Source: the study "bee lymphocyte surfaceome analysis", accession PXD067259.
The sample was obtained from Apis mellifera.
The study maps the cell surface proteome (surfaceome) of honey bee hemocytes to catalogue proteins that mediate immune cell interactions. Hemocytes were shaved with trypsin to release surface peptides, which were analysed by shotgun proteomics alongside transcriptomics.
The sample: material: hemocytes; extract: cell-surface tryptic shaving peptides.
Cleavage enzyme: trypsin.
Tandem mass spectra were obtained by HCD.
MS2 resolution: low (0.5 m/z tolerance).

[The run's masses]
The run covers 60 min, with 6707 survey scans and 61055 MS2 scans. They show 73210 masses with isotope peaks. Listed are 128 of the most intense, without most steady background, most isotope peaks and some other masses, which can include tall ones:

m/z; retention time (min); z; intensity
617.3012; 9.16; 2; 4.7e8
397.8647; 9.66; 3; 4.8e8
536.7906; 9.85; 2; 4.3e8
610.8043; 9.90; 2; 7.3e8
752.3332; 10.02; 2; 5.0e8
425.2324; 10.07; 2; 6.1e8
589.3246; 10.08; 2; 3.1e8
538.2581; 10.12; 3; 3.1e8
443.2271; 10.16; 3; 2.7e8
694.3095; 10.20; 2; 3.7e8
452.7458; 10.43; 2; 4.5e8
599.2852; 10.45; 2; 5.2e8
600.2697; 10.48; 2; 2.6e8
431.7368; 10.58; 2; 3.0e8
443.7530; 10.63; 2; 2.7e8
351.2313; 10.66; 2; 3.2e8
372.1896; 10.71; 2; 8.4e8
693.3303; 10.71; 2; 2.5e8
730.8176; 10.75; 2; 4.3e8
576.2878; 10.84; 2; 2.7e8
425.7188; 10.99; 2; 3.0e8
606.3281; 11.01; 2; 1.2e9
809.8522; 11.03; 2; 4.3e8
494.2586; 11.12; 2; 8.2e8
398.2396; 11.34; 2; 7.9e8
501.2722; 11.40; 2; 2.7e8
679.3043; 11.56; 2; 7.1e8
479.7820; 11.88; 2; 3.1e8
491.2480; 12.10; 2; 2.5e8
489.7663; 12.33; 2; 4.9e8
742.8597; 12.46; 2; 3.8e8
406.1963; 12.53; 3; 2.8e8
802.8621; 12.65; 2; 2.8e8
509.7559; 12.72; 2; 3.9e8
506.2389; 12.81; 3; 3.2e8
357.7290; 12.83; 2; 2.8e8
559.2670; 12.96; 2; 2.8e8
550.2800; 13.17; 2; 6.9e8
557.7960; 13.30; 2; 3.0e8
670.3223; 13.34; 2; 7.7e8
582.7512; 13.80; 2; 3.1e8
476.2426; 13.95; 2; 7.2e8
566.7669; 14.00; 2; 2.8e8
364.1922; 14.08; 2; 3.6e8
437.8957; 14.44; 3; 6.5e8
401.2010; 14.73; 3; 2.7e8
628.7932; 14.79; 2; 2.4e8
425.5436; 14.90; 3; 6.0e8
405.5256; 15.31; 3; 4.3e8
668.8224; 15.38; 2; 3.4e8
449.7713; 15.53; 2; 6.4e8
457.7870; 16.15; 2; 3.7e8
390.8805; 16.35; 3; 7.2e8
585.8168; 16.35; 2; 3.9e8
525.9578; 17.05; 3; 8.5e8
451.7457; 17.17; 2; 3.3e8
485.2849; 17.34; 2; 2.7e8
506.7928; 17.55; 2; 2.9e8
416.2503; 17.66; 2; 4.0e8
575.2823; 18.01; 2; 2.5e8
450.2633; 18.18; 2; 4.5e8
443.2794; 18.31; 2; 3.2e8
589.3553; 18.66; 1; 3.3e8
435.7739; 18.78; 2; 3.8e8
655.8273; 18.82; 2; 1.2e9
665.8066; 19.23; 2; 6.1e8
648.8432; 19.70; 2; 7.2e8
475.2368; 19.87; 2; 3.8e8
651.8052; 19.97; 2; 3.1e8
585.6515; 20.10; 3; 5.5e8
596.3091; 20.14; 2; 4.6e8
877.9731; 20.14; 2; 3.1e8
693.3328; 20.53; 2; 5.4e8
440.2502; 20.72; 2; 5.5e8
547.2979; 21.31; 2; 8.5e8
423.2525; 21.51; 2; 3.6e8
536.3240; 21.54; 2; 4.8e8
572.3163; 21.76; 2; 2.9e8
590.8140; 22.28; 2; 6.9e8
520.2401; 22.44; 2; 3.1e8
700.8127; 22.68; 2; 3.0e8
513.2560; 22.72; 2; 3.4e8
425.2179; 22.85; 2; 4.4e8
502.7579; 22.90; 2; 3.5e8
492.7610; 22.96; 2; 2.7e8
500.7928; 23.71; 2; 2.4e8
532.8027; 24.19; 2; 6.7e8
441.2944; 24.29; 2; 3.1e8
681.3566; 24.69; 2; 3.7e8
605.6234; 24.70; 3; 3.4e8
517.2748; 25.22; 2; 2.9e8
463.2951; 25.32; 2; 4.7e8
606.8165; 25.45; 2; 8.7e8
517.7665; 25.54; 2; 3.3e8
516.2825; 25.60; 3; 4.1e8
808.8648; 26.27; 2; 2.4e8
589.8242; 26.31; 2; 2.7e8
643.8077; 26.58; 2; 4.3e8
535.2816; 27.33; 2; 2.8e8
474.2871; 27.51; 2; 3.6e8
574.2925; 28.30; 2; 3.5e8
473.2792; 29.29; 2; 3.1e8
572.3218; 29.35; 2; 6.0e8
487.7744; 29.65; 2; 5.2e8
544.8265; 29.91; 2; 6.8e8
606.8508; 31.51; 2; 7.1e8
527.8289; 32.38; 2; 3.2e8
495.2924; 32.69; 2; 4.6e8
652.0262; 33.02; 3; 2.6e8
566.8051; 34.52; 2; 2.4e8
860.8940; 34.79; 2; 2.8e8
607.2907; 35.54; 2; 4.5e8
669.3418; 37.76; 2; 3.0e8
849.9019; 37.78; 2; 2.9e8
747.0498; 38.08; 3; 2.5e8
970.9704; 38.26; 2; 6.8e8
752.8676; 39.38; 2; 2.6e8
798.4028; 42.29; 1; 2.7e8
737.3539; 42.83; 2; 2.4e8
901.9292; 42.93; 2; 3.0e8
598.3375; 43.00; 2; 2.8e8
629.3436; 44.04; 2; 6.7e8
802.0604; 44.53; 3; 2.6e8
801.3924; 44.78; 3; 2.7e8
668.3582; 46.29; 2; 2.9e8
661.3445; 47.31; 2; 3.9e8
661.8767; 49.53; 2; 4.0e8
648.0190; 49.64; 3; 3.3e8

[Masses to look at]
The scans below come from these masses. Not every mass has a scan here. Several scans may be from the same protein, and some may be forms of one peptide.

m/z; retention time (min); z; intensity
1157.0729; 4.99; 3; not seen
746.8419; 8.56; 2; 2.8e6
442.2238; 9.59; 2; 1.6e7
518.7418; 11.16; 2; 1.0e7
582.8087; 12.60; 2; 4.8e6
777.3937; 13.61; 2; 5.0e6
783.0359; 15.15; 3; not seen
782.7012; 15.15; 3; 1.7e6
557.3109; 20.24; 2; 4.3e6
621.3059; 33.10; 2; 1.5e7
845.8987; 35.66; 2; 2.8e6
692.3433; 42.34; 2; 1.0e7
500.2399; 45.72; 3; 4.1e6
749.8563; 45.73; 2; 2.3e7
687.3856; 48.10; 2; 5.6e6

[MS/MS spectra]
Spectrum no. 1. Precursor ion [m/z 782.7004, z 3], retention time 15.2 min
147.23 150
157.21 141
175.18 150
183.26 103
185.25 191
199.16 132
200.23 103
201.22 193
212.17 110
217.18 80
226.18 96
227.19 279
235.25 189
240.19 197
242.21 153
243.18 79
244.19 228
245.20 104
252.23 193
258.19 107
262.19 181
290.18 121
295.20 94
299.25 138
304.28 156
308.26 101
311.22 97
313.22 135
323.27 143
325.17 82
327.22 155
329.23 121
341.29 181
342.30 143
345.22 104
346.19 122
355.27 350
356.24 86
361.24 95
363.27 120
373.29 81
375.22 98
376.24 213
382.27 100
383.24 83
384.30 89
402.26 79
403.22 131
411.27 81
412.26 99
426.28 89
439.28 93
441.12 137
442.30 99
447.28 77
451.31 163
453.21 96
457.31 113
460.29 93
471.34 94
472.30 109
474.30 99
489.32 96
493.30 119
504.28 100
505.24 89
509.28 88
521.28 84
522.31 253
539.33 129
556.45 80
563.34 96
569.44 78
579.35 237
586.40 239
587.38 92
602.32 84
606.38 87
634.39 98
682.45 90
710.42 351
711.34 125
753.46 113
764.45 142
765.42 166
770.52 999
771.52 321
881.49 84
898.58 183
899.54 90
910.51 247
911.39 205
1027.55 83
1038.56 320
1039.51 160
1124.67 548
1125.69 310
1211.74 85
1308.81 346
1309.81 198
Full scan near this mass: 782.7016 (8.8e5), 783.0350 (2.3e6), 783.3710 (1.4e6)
Interpretation: NHAQAGMAEQPSPEQPSPISNR
ID confidence: 99%
Annotated peaks: [(157.21, "y1-H2O"), (175.18, "y1"), (217.18, "b4-H2O++"), (226.18, "b4++"), (252.23, "b2"), (295.20, "a3"), (323.27, "b3"), (376.24, "y3"), (451.31, "b4"), (471.34, "y4-H2O"), (472.30, "y4-NH3"), (489.32, "y4"), (504.28, "b5-H2O"), (522.31, "b5"), (569.44, "y5-NH3"), (579.35, "b6"), (586.40, "y5"), (587.38, "y5 13C"), (606.38, "y11++"), (682.45, "a7"), (710.42, "b7"), (711.34, "b7 13C"), (753.46, "y7-NH3 or a8"), (764.45, "b8-NH3"), (770.52, "y7"), (771.52, "y7 13C"), (898.58, "y8"), (899.54, "y8 13C"), (910.51, "b9"), (1027.55, "y9"), (1038.56, "b10"), (1039.51, "b10 13C"), (1124.67, "y10"), (1125.69, "y10 13C"), (1211.74, "y11"), (1308.81, "y12"), (1309.81, "y12 13C")]

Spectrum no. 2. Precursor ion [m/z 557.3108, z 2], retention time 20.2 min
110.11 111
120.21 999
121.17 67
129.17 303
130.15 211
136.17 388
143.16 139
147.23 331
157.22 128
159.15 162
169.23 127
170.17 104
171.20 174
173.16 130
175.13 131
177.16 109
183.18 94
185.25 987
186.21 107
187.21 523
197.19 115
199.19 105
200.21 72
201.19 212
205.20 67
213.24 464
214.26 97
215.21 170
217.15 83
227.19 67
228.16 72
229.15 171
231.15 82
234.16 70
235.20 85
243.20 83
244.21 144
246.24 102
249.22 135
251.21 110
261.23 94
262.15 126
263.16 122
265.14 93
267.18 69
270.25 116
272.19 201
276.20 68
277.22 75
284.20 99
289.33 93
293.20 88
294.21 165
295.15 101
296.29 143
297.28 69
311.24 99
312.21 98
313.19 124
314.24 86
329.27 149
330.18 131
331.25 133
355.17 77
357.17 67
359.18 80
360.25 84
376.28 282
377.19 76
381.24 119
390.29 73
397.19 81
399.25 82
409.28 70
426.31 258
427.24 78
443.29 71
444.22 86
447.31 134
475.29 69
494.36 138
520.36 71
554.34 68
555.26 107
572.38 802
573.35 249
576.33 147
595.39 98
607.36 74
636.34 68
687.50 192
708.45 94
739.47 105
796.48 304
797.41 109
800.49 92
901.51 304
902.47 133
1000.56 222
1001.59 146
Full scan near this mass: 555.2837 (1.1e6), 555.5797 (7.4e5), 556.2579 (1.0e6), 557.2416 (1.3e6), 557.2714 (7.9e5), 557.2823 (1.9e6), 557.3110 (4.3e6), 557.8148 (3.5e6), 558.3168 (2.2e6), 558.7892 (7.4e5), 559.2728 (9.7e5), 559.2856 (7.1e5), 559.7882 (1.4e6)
Interpretation: IVTLDPVNDK
ID confidence: 99%
Annotated peaks: [(129.17, "y1-H2O"), (147.23, "y1"), (185.25, "a2"), (213.24, "b2"), (244.21, "y2-H2O"), (262.15, "y2"), (296.29, "b3-H2O"), (314.24, "b3"), (359.18, "y3-NH3"), (376.28, "y3"), (377.19, "y3 13C"), (409.28, "b4-H2O"), (475.29, "y4"), (554.34, "y5-H2O"), (572.38, "y5"), (573.35, "y5 13C"), (687.50, "y6"), (800.49, "y7"), (901.51, "y8"), (902.47, "y8 13C"), (1000.56, "y9"), (1001.59, "y9 13C")]

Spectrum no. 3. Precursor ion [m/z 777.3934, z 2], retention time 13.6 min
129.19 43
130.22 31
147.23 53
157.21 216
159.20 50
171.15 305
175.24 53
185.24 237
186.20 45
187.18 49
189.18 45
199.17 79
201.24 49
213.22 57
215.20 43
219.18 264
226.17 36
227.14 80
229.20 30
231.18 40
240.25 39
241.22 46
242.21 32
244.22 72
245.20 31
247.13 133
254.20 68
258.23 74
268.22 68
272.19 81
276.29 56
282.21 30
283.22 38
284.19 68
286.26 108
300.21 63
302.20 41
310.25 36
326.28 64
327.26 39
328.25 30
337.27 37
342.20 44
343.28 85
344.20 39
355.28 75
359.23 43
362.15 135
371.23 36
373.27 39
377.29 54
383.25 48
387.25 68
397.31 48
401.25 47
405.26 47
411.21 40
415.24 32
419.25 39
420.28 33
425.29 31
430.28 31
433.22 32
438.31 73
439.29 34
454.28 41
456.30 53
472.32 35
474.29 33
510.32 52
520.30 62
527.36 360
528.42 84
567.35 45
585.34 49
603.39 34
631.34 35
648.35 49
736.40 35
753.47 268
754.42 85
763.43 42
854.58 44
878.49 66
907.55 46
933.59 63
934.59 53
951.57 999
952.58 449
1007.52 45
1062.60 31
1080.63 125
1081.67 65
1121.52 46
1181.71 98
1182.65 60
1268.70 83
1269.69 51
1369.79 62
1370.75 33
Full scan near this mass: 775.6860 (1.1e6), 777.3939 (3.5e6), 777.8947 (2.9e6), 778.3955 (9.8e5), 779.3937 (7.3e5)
Interpretation: ALTSTEPTPEPSPAR
ID confidence: 99%
Annotated peaks: [(157.21, "a2 or y1-H2O"), (175.24, "y1"), (185.24, "b2"), (229.20, "y2-NH3"), (258.23, "a3"), (268.22, "b3-H2O"), (286.26, "b3"), (326.28, "y3-NH3"), (343.28, "y3"), (355.28, "b4-H2O"), (373.27, "b4"), (430.28, "y4"), (456.30, "b5-H2O"), (474.29, "b5"), (510.32, "y5-NH3"), (527.36, "y5"), (528.42, "y5 13C"), (585.34, "b6-H2O"), (603.39, "b6"), (736.40, "y7-NH3"), (753.47, "y7"), (754.42, "y7 13C"), (854.58, "y8"), (933.59, "y9-H2O"), (951.57, "y9"), (952.58, "y9 13C"), (1062.60, "y10-H2O"), (1080.63, "y10"), (1081.67, "y10 13C"), (1181.71, "y11"), (1182.65, "y11 13C"), (1268.70, "y12"), (1269.69, "y12 13C"), (1369.79, "y13"), (1370.75, "y13 13C")]

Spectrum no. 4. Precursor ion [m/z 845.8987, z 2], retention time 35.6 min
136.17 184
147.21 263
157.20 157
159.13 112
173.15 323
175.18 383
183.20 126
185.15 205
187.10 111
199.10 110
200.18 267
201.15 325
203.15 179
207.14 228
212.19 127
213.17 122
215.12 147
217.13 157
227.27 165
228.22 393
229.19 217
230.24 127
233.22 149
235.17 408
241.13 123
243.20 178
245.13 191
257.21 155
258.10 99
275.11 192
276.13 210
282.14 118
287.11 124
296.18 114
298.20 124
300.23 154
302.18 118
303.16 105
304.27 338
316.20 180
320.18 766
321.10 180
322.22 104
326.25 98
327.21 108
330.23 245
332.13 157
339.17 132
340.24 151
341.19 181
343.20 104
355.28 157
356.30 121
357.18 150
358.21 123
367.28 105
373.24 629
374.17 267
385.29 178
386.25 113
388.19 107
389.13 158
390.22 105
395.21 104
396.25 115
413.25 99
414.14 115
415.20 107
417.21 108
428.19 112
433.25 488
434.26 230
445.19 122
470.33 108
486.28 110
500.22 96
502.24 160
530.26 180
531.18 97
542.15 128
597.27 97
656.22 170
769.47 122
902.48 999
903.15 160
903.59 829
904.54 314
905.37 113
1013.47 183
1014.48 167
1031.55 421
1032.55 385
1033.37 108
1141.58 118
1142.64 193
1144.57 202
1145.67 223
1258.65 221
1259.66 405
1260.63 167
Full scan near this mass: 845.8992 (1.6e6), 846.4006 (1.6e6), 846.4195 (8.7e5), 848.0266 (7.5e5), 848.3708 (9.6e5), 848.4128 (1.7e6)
Interpretation: DGFINIEPSAVDEER
ID confidence: 99%
Annotated peaks: [(157.20, "y1-H2O"), (173.15, "b2"), (175.18, "y1"), (302.18, "b3-H2O"), (304.27, "y2"), (320.18, "b3"), (433.25, "y3 or b4"), (530.26, "b5-NH3 or y4-H2O"), (902.48, "y8"), (1013.47, "y9-H2O"), (1031.55, "y9"), (1144.57, "y10"), (1258.65, "y11 or b12")]

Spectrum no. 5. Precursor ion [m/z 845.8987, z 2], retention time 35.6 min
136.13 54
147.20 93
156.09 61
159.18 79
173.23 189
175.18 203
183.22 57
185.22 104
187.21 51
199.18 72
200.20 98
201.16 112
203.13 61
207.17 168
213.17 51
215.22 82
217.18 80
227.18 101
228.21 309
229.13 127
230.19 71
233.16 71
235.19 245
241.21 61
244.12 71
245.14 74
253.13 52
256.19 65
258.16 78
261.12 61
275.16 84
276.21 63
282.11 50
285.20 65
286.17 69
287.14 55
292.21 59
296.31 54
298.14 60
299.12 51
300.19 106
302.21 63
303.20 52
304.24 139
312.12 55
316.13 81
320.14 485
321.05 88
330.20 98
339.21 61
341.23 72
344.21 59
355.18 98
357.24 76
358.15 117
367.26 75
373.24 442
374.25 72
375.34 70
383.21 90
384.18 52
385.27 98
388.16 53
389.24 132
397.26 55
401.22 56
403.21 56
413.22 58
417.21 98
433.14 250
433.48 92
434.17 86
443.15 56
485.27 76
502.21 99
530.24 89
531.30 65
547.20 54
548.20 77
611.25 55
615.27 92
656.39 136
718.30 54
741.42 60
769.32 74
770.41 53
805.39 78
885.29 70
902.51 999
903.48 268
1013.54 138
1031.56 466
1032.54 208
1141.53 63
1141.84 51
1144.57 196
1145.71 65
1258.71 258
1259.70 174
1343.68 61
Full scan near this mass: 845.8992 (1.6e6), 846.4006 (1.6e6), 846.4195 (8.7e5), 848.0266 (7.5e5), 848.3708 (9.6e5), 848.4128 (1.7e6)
The same precursor as scan 4 and at about the same time. Shared peaks include scan 4's b2, b3, y1, y2, y8, y9 and y10.
Interpretation: DGFINIEPSAVDEER
ID confidence: 99%
Annotated peaks: [(173.23, "b2"), (175.18, "y1"), (286.17, "y2-H2O"), (292.21, "a3"), (302.21, "b3-H2O"), (304.24, "y2"), (320.14, "b3"), (433.14, "y3 or b4"), (530.24, "b5-NH3 or y4-H2O"), (547.20, "b5"), (548.20, "y4"), (718.30, "y6"), (805.39, "y7"), (902.51, "y8"), (903.48, "y8 13C"), (1013.54, "y9-H2O"), (1031.56, "y9"), (1032.54, "y9 13C"), (1144.57, "y10"), (1145.71, "y10 13C"), (1258.71, "y11 or b12")]

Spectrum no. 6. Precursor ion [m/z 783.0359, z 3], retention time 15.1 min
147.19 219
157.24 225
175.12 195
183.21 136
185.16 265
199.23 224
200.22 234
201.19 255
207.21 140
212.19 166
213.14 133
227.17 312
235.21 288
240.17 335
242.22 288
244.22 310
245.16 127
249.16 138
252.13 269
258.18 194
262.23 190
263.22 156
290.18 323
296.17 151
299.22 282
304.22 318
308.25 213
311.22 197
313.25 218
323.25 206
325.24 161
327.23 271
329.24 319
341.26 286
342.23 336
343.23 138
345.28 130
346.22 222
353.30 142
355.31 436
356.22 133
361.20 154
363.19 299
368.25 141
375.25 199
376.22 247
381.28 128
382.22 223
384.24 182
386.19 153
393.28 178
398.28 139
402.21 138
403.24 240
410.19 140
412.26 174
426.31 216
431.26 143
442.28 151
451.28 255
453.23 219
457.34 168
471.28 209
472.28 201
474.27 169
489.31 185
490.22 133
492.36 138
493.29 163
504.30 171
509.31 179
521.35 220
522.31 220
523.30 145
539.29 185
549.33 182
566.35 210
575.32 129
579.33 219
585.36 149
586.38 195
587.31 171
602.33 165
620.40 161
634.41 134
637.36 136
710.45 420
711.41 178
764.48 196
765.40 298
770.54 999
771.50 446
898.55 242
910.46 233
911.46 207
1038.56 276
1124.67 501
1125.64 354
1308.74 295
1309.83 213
Interpretation: NHAQAGMAEQPSPEQPSPISNR with an M+1 precursor
ID confidence: 99%
Annotated peaks: [(157.24, "y1-H2O"), (175.12, "y1"), (235.21, "b2-NH3"), (252.13, "b2"), (290.18, "b6++"), (323.25, "b3"), (376.22, "y3"), (451.28, "b4"), (489.31, "y4"), (504.30, "b5-H2O"), (522.31, "b5"), (579.33, "b6"), (586.38, "y5"), (710.45, "b7"), (711.41, "b7 13C"), (770.54, "y7"), (771.50, "y7 13C"), (898.55, "y8"), (910.46, "b9"), (1038.56, "b10"), (1124.67, "y10"), (1125.64, "y10 13C"), (1308.74, "y12"), (1309.83, "y12 13C")]

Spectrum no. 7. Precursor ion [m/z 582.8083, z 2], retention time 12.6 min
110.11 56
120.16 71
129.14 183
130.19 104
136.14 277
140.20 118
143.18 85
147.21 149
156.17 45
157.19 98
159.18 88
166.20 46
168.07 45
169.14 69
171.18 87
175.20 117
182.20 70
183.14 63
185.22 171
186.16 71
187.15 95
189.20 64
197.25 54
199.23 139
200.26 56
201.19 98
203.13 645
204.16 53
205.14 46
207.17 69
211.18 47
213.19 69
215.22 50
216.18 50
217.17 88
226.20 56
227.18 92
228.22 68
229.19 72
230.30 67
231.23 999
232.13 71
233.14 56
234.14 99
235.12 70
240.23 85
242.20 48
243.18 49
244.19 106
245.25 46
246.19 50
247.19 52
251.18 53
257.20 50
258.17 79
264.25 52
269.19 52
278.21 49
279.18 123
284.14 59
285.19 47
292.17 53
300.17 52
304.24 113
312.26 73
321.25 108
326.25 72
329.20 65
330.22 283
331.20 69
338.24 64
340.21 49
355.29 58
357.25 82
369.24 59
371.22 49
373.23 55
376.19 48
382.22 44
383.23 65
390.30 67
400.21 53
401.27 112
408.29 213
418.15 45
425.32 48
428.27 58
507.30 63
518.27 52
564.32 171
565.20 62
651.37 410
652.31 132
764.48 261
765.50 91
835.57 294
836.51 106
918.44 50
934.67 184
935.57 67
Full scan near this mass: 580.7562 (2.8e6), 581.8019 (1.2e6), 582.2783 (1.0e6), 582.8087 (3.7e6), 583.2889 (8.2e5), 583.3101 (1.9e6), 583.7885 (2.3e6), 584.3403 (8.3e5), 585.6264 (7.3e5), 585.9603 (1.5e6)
Interpretation: TEVAISGVSSSK
ID confidence: 99%
Annotated peaks: [(129.14, "y1-H2O"), (147.21, "y1"), (203.13, "a2"), (213.19, "b2-H2O"), (217.17, "y2-NH3"), (231.23, "b2"), (234.14, "y2"), (304.24, "y3-NH3"), (312.26, "b3-H2O"), (321.25, "y3"), (330.22, "b3"), (373.23, "a4"), (383.23, "b4-H2O"), (390.30, "y4-H2O"), (401.27, "b4"), (408.29, "y4"), (507.30, "y5"), (564.32, "y6"), (565.20, "y6 13C"), (651.37, "y7"), (652.31, "y7 13C"), (764.48, "y8"), (765.50, "y8 13C"), (835.57, "y9"), (836.51, "y9 13C"), (934.67, "y10"), (935.57, "y10 13C")]

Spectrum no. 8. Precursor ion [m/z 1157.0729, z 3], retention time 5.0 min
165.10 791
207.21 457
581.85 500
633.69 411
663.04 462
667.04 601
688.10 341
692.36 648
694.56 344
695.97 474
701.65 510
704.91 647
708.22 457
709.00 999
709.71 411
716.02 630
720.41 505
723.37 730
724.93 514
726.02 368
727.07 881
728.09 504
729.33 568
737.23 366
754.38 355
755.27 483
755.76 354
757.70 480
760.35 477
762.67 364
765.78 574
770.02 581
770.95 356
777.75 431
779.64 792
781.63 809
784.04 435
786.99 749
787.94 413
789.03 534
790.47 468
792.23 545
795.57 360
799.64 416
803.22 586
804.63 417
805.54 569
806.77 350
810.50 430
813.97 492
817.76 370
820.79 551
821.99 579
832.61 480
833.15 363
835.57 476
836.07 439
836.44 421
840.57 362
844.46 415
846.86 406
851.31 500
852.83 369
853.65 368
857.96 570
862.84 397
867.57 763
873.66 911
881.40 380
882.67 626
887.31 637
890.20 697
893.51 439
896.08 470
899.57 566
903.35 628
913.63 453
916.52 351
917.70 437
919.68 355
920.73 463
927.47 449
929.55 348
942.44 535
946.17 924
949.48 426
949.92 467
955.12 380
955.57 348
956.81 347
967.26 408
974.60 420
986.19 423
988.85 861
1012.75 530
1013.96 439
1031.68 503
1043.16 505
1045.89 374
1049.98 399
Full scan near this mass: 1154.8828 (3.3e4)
Interpretation: unidentified

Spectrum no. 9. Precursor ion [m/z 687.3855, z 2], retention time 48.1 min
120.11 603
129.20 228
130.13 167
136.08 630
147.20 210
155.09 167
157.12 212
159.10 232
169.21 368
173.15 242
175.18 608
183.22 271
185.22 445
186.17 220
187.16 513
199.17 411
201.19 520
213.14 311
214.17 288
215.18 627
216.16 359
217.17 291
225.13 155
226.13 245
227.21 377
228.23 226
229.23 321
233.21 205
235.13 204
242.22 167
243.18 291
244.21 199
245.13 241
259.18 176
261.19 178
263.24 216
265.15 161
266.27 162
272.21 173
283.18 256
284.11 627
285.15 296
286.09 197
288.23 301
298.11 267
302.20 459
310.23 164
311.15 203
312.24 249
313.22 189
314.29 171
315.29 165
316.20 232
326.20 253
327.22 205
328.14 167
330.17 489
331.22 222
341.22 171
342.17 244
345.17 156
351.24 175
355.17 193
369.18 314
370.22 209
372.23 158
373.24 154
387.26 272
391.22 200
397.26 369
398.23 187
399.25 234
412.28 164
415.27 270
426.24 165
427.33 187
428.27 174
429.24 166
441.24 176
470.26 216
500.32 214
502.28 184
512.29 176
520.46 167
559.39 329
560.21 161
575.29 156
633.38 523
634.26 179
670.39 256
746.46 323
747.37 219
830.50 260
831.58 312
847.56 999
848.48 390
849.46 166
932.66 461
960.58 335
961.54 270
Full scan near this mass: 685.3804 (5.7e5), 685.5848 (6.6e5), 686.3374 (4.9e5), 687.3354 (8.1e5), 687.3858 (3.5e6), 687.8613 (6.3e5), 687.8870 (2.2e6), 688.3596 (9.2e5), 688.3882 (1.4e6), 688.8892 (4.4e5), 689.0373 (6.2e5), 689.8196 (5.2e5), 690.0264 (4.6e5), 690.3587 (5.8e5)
Interpretation: VDDLTSALGILTR
ID confidence: 75%
Annotated peaks: [(157.12, "y1-H2O"), (175.18, "y1"), (187.16, "a2"), (215.18, "b2"), (259.18, "y2-NH3"), (302.20, "a3"), (312.24, "b3-H2O"), (330.17, "b3"), (372.23, "y3-NH3 or y7++"), (415.27, "a4"), (502.28, "y4"), (559.39, "y5"), (560.21, "y5 13C"), (830.50, "y8")]

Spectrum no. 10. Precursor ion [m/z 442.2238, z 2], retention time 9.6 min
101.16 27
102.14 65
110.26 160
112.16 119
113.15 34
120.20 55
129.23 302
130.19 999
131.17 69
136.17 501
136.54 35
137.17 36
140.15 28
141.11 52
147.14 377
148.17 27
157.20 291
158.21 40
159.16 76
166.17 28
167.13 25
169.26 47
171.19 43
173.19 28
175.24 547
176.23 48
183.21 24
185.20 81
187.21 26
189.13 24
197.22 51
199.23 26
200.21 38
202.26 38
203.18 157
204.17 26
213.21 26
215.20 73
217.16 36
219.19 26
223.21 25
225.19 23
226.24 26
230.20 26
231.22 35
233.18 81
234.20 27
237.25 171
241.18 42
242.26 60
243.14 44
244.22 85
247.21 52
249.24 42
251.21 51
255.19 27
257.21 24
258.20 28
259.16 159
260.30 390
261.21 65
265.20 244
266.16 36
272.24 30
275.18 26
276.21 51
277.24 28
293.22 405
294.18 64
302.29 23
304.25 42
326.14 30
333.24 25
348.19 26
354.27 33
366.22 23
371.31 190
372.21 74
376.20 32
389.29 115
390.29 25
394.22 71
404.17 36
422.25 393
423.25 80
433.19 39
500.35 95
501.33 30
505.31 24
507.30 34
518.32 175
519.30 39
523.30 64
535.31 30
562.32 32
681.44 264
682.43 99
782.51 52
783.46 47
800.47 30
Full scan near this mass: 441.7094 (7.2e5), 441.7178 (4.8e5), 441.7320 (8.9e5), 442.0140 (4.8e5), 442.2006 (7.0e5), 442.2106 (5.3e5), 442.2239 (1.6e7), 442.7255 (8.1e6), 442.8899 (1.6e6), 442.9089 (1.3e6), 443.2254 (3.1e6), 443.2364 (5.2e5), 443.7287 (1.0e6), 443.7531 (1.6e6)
Interpretation: TTYEEIK
ID confidence: 95%
Annotated peaks: [(129.23, "y1-H2O"), (136.17, "Y immonium"), (147.14, "y1"), (175.24, "a2"), (185.20, "b2-H2O"), (203.18, "b2"), (242.26, "y2-H2O"), (260.30, "y2"), (348.19, "b3-H2O"), (366.22, "b3"), (371.31, "y3-H2O"), (389.29, "y3"), (390.29, "y3 13C"), (500.35, "y4-H2O"), (518.32, "y4"), (519.30, "y4 13C"), (681.44, "y5"), (682.43, "y5 13C"), (782.51, "y6")]

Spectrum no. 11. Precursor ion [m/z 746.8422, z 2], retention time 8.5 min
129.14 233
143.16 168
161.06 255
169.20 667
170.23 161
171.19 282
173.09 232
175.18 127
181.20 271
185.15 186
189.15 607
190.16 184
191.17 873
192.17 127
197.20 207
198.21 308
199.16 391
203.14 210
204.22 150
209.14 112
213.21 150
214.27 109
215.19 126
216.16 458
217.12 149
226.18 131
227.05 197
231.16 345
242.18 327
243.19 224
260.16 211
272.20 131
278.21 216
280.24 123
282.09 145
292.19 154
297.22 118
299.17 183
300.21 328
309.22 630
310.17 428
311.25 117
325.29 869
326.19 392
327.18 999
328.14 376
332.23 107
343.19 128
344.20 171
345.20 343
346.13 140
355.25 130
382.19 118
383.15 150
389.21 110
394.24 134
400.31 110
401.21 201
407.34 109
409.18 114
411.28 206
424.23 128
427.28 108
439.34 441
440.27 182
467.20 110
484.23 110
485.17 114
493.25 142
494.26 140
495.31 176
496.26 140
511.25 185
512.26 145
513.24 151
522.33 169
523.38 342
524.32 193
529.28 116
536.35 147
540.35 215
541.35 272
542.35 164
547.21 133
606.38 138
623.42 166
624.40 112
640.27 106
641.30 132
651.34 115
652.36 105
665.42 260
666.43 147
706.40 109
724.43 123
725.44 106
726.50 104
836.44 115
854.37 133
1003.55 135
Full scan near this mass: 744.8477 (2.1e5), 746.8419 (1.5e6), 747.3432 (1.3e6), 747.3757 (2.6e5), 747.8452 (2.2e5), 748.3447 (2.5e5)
Interpretation: no confident match

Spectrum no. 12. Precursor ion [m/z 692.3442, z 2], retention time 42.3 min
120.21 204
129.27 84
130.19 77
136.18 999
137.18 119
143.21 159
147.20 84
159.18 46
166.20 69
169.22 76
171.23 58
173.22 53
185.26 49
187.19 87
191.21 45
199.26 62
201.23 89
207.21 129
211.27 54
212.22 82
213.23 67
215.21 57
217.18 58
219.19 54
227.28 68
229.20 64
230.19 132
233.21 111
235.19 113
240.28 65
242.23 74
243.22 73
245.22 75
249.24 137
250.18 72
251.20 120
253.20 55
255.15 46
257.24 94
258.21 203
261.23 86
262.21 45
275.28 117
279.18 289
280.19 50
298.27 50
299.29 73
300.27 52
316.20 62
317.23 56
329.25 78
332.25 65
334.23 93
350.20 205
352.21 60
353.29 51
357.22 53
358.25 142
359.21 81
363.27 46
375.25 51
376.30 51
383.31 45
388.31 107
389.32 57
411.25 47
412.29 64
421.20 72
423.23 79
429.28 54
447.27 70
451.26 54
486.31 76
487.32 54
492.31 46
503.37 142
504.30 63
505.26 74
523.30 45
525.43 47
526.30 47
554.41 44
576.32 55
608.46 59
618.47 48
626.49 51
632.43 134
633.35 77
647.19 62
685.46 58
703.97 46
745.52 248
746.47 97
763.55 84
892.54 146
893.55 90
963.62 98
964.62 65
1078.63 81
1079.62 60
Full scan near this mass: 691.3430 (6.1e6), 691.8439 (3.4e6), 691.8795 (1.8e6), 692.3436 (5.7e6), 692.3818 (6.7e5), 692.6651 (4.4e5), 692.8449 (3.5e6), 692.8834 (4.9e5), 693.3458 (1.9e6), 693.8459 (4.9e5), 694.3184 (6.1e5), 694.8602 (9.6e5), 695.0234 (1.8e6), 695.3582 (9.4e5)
Interpretation: AAYDAFLEDLQK
ID confidence: 99%
Annotated peaks: [(120.21, "F immonium"), (129.27, "y1-H2O"), (136.18, "Y immonium"), (143.21, "b2"), (147.20, "y1"), (257.24, "y2-H2O"), (258.21, "y2-NH3"), (275.28, "y2"), (388.31, "y3"), (421.20, "b4"), (486.31, "y4-NH3"), (492.31, "b5"), (503.37, "y4"), (504.30, "y4 13C"), (632.43, "y5"), (745.52, "y6"), (746.47, "y6 13C"), (892.54, "y7"), (893.55, "y7 13C"), (963.62, "y8"), (964.62, "y8 13C"), (1078.63, "y9"), (1079.62, "y9 13C")]

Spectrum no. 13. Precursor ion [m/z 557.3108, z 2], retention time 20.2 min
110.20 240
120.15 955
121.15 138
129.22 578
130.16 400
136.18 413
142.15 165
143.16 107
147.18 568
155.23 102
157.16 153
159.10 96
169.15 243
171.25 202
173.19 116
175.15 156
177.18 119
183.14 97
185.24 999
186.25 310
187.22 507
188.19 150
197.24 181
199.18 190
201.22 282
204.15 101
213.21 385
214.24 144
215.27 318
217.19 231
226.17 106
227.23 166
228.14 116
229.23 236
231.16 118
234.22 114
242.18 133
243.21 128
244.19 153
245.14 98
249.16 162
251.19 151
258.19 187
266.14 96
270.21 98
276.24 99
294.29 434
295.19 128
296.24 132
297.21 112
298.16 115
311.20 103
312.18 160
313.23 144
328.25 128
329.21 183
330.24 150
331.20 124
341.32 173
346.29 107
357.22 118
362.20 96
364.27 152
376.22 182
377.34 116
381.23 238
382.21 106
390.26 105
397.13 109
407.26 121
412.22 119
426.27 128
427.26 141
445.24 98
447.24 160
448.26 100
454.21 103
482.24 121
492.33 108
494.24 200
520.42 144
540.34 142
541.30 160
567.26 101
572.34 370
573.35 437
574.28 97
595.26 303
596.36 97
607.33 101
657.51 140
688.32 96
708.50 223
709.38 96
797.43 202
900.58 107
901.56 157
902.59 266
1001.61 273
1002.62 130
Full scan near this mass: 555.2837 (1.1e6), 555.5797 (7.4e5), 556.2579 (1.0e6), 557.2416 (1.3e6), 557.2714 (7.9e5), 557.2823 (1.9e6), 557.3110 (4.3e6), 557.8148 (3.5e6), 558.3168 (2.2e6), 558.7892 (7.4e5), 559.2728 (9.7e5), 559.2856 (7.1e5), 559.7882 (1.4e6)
Same precursor as scan 2 and at about the same time. The peaks in common include that scan's b2, y1, y3, y5 and y8.
Interpretation: IVTLDPVNDK
ID confidence: 90%
Annotated peaks: [(129.22, "y1-H2O"), (147.18, "y1"), (185.24, "a2"), (213.21, "b2"), (296.24, "b3-H2O"), (376.22, "y3"), (427.26, "b4"), (572.34, "y5"), (901.56, "y8")]

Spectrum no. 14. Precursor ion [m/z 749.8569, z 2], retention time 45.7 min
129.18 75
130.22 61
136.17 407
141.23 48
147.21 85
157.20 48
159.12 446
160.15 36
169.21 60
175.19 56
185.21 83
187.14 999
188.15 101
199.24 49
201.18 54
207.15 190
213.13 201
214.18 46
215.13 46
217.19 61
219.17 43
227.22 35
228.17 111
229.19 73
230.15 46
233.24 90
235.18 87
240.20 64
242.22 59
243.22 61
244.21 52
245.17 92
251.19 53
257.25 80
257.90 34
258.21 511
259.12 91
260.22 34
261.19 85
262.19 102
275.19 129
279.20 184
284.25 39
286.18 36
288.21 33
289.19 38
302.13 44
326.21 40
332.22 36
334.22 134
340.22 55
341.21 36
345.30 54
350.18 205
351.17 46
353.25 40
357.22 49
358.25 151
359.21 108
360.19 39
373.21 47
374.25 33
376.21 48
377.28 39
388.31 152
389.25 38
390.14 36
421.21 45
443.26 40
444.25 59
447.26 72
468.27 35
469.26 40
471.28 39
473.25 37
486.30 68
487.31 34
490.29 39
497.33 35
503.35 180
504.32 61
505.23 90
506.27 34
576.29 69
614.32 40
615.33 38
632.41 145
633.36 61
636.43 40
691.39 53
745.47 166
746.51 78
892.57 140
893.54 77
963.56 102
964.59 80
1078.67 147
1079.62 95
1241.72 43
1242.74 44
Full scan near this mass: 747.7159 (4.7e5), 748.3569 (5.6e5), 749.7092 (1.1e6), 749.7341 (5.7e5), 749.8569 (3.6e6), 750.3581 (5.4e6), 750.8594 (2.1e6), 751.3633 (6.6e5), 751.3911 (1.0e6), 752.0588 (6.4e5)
Against scan 12, this peptide measures about 115.03 Da heavier. Recurring here: scan 12's y2, y3, y4, y5, y6, y7, y8 and y9. Moved by the same mass: that scan's b2 to 258.21 (b3 here).
Interpretation: DAAYDAFLEDLQK
ID confidence: 99%
Annotated peaks: [(129.18, "y1-H2O"), (136.17, "Y immonium"), (147.21, "y1"), (159.12, "a2"), (169.21, "b2-H2O"), (187.14, "b2"), (240.20, "b3-H2O"), (257.25, "y2-H2O"), (258.21, "b3"), (275.19, "y2"), (388.31, "y3"), (389.25, "y3 13C"), (421.21, "b4"), (486.30, "y4-NH3"), (503.35, "y4"), (504.32, "y4 13C"), (632.41, "y5"), (633.36, "y5 13C"), (745.47, "y6"), (746.51, "y6 13C"), (892.57, "y7"), (893.54, "y7 13C"), (963.56, "y8"), (964.59, "y8 13C"), (1078.67, "y9"), (1079.62, "y9 13C"), (1241.72, "y10")]

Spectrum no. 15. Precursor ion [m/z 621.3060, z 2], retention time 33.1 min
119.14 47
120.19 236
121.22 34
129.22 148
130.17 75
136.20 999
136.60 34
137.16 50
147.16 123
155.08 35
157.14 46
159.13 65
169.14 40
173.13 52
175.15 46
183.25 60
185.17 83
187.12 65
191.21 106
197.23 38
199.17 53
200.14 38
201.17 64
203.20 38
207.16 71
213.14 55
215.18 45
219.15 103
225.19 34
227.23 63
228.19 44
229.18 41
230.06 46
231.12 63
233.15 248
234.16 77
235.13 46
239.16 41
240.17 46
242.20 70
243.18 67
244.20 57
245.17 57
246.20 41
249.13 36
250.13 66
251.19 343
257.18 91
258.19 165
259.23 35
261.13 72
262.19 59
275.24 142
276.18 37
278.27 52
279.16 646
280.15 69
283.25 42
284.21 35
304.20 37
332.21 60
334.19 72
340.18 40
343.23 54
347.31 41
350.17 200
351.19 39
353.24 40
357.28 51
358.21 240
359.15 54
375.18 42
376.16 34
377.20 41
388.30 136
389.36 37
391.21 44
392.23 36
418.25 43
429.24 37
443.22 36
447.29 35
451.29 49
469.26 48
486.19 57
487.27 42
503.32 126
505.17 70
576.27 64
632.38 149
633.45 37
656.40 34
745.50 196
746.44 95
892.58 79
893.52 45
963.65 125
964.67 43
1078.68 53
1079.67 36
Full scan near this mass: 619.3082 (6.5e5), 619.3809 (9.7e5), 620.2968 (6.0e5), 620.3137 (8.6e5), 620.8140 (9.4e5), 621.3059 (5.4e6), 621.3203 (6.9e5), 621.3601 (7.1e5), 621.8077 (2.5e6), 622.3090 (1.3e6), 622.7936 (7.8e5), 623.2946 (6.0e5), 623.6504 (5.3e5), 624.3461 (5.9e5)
Compared with scan 12, this peptide measures about 142.08 Da lighter. Recurring here: that scan's y2, y3, y4, y5, y6, y7, y8 and y9. Shifted by that mass: that scan's b4 to 279.16 (b2 here), b5 to 350.17 (b3 here).
Interpretation: YDAFLEDLQK
ID confidence: 99%
Annotated peaks: [(120.19, "F immonium"), (129.22, "y1-H2O"), (147.16, "y1"), (251.19, "a2"), (257.18, "y2-H2O"), (258.19, "y2-NH3"), (261.13, "b2-H2O"), (275.24, "y2"), (279.16, "b2"), (332.21, "b3-H2O"), (350.17, "b3"), (351.19, "b3 13C"), (388.30, "y3"), (389.36, "y3 13C"), (469.26, "a4"), (503.32, "y4"), (632.38, "y5"), (633.45, "y5 13C"), (745.50, "y6"), (746.44, "y6 13C"), (892.58, "y7"), (893.52, "y7 13C"), (963.65, "y8"), (964.67, "y8 13C"), (1078.68, "y9"), (1079.67, "y9 13C")]

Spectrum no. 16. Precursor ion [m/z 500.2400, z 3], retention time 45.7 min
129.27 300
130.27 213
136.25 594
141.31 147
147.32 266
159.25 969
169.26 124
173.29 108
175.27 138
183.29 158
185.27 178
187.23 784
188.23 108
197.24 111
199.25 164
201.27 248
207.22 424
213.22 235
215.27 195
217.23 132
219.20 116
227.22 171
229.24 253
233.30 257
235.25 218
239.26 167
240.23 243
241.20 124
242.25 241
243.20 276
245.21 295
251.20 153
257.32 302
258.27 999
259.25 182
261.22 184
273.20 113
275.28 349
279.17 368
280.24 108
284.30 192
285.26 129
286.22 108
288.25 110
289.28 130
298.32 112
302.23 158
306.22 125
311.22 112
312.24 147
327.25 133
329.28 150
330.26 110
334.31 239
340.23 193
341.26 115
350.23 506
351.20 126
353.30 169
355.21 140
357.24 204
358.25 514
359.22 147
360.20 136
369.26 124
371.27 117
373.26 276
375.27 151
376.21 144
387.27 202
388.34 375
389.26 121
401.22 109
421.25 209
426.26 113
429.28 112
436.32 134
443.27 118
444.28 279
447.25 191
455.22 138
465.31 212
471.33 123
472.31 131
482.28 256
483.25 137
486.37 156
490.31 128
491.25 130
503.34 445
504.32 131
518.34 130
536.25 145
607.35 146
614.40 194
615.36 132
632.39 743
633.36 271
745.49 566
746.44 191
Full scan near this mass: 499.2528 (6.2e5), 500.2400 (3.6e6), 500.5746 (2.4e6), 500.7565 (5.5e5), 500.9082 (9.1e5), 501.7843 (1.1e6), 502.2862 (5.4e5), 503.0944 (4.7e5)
Same neutral mass as scan 14, in a different charge state and at about the same time. The peaks in common include that scan's b2, b3, b4, y2, y3, y4, y5 and y6.
Interpretation: DAAYDAFLEDLQK
ID confidence: 99%
Annotated peaks: [(136.25, "Y immonium"), (159.25, "a2"), (187.23, "b2"), (257.32, "y2-H2O"), (258.27, "b3"), (275.28, "y2"), (373.26, "y6++"), (388.34, "y3"), (389.26, "y3 13C"), (421.25, "b4"), (486.37, "y4-NH3"), (503.34, "y4"), (504.32, "y4 13C"), (536.25, "b5"), (607.35, "b6"), (614.40, "y5-H2O"), (632.39, "y5"), (633.36, "y5 13C"), (745.49, "y6"), (746.44, "y6 13C")]

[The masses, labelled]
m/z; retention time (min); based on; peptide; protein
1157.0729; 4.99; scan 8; unlabelled; -
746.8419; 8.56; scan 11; unlabelled; -
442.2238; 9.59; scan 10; TTYEEIK; Cofilin/actin-depolymerizing factor homolog (A0A7M7H478)
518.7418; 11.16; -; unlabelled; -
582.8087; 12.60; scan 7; TEVAISGVSSSK; Membralin isoform X1 (A0A7M7RAB7)
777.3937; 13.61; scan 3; ALTSTEPTPEPSPAR; Membralin isoform X1 (A0A7M7RAB7)
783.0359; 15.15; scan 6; NHAQAGMAEQPSPEQPSPISNR with an M+1 precursor; Membralin isoform X1 (A0A7M7RAB7)
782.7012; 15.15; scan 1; NHAQAGMAEQPSPEQPSPISNR; Membralin isoform X1 (A0A7M7RAB7)
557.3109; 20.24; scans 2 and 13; IVTLDPVNDK; Membralin isoform X1 (A0A7M7RAB7)
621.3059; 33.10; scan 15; YDAFLEDLQK; Cofilin/actin-depolymerizing factor homolog (A0A7M7H478)
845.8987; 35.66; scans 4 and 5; DGFINIEPSAVDEER; Membralin isoform X1 (A0A7M7RAB7)
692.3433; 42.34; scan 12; AAYDAFLEDLQK; Cofilin/actin-depolymerizing factor homolog (A0A7M7H478)
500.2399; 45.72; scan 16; DAAYDAFLEDLQK; Cofilin/actin-depolymerizing factor homolog (A0A7M7H478)
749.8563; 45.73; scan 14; DAAYDAFLEDLQK; Cofilin/actin-depolymerizing factor homolog (A0A7M7H478)
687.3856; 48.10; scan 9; VDDLTSALGILTR (uncertain); Membralin isoform X1 (A0A7M7RAB7), if the peptide is right

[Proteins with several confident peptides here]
- Scans 1, 2, 3, 4, 5, 6, 7 and 13: 5 peptides of Membralin isoform X1 (LOC551846, A0A7M7RAB7). These scans cover residues 167-181, 314-323, 545-581 and 650-661 of its 696 residues. Scan 9 may belong here too.
- Scans 10, 12, 14, 15 and 16: 4 peptides of Cofilin/actin-depolymerizing factor homolog (725718, A0A7M7H478). These scans cover residues 13-19 and 46-58 of its 148 residues.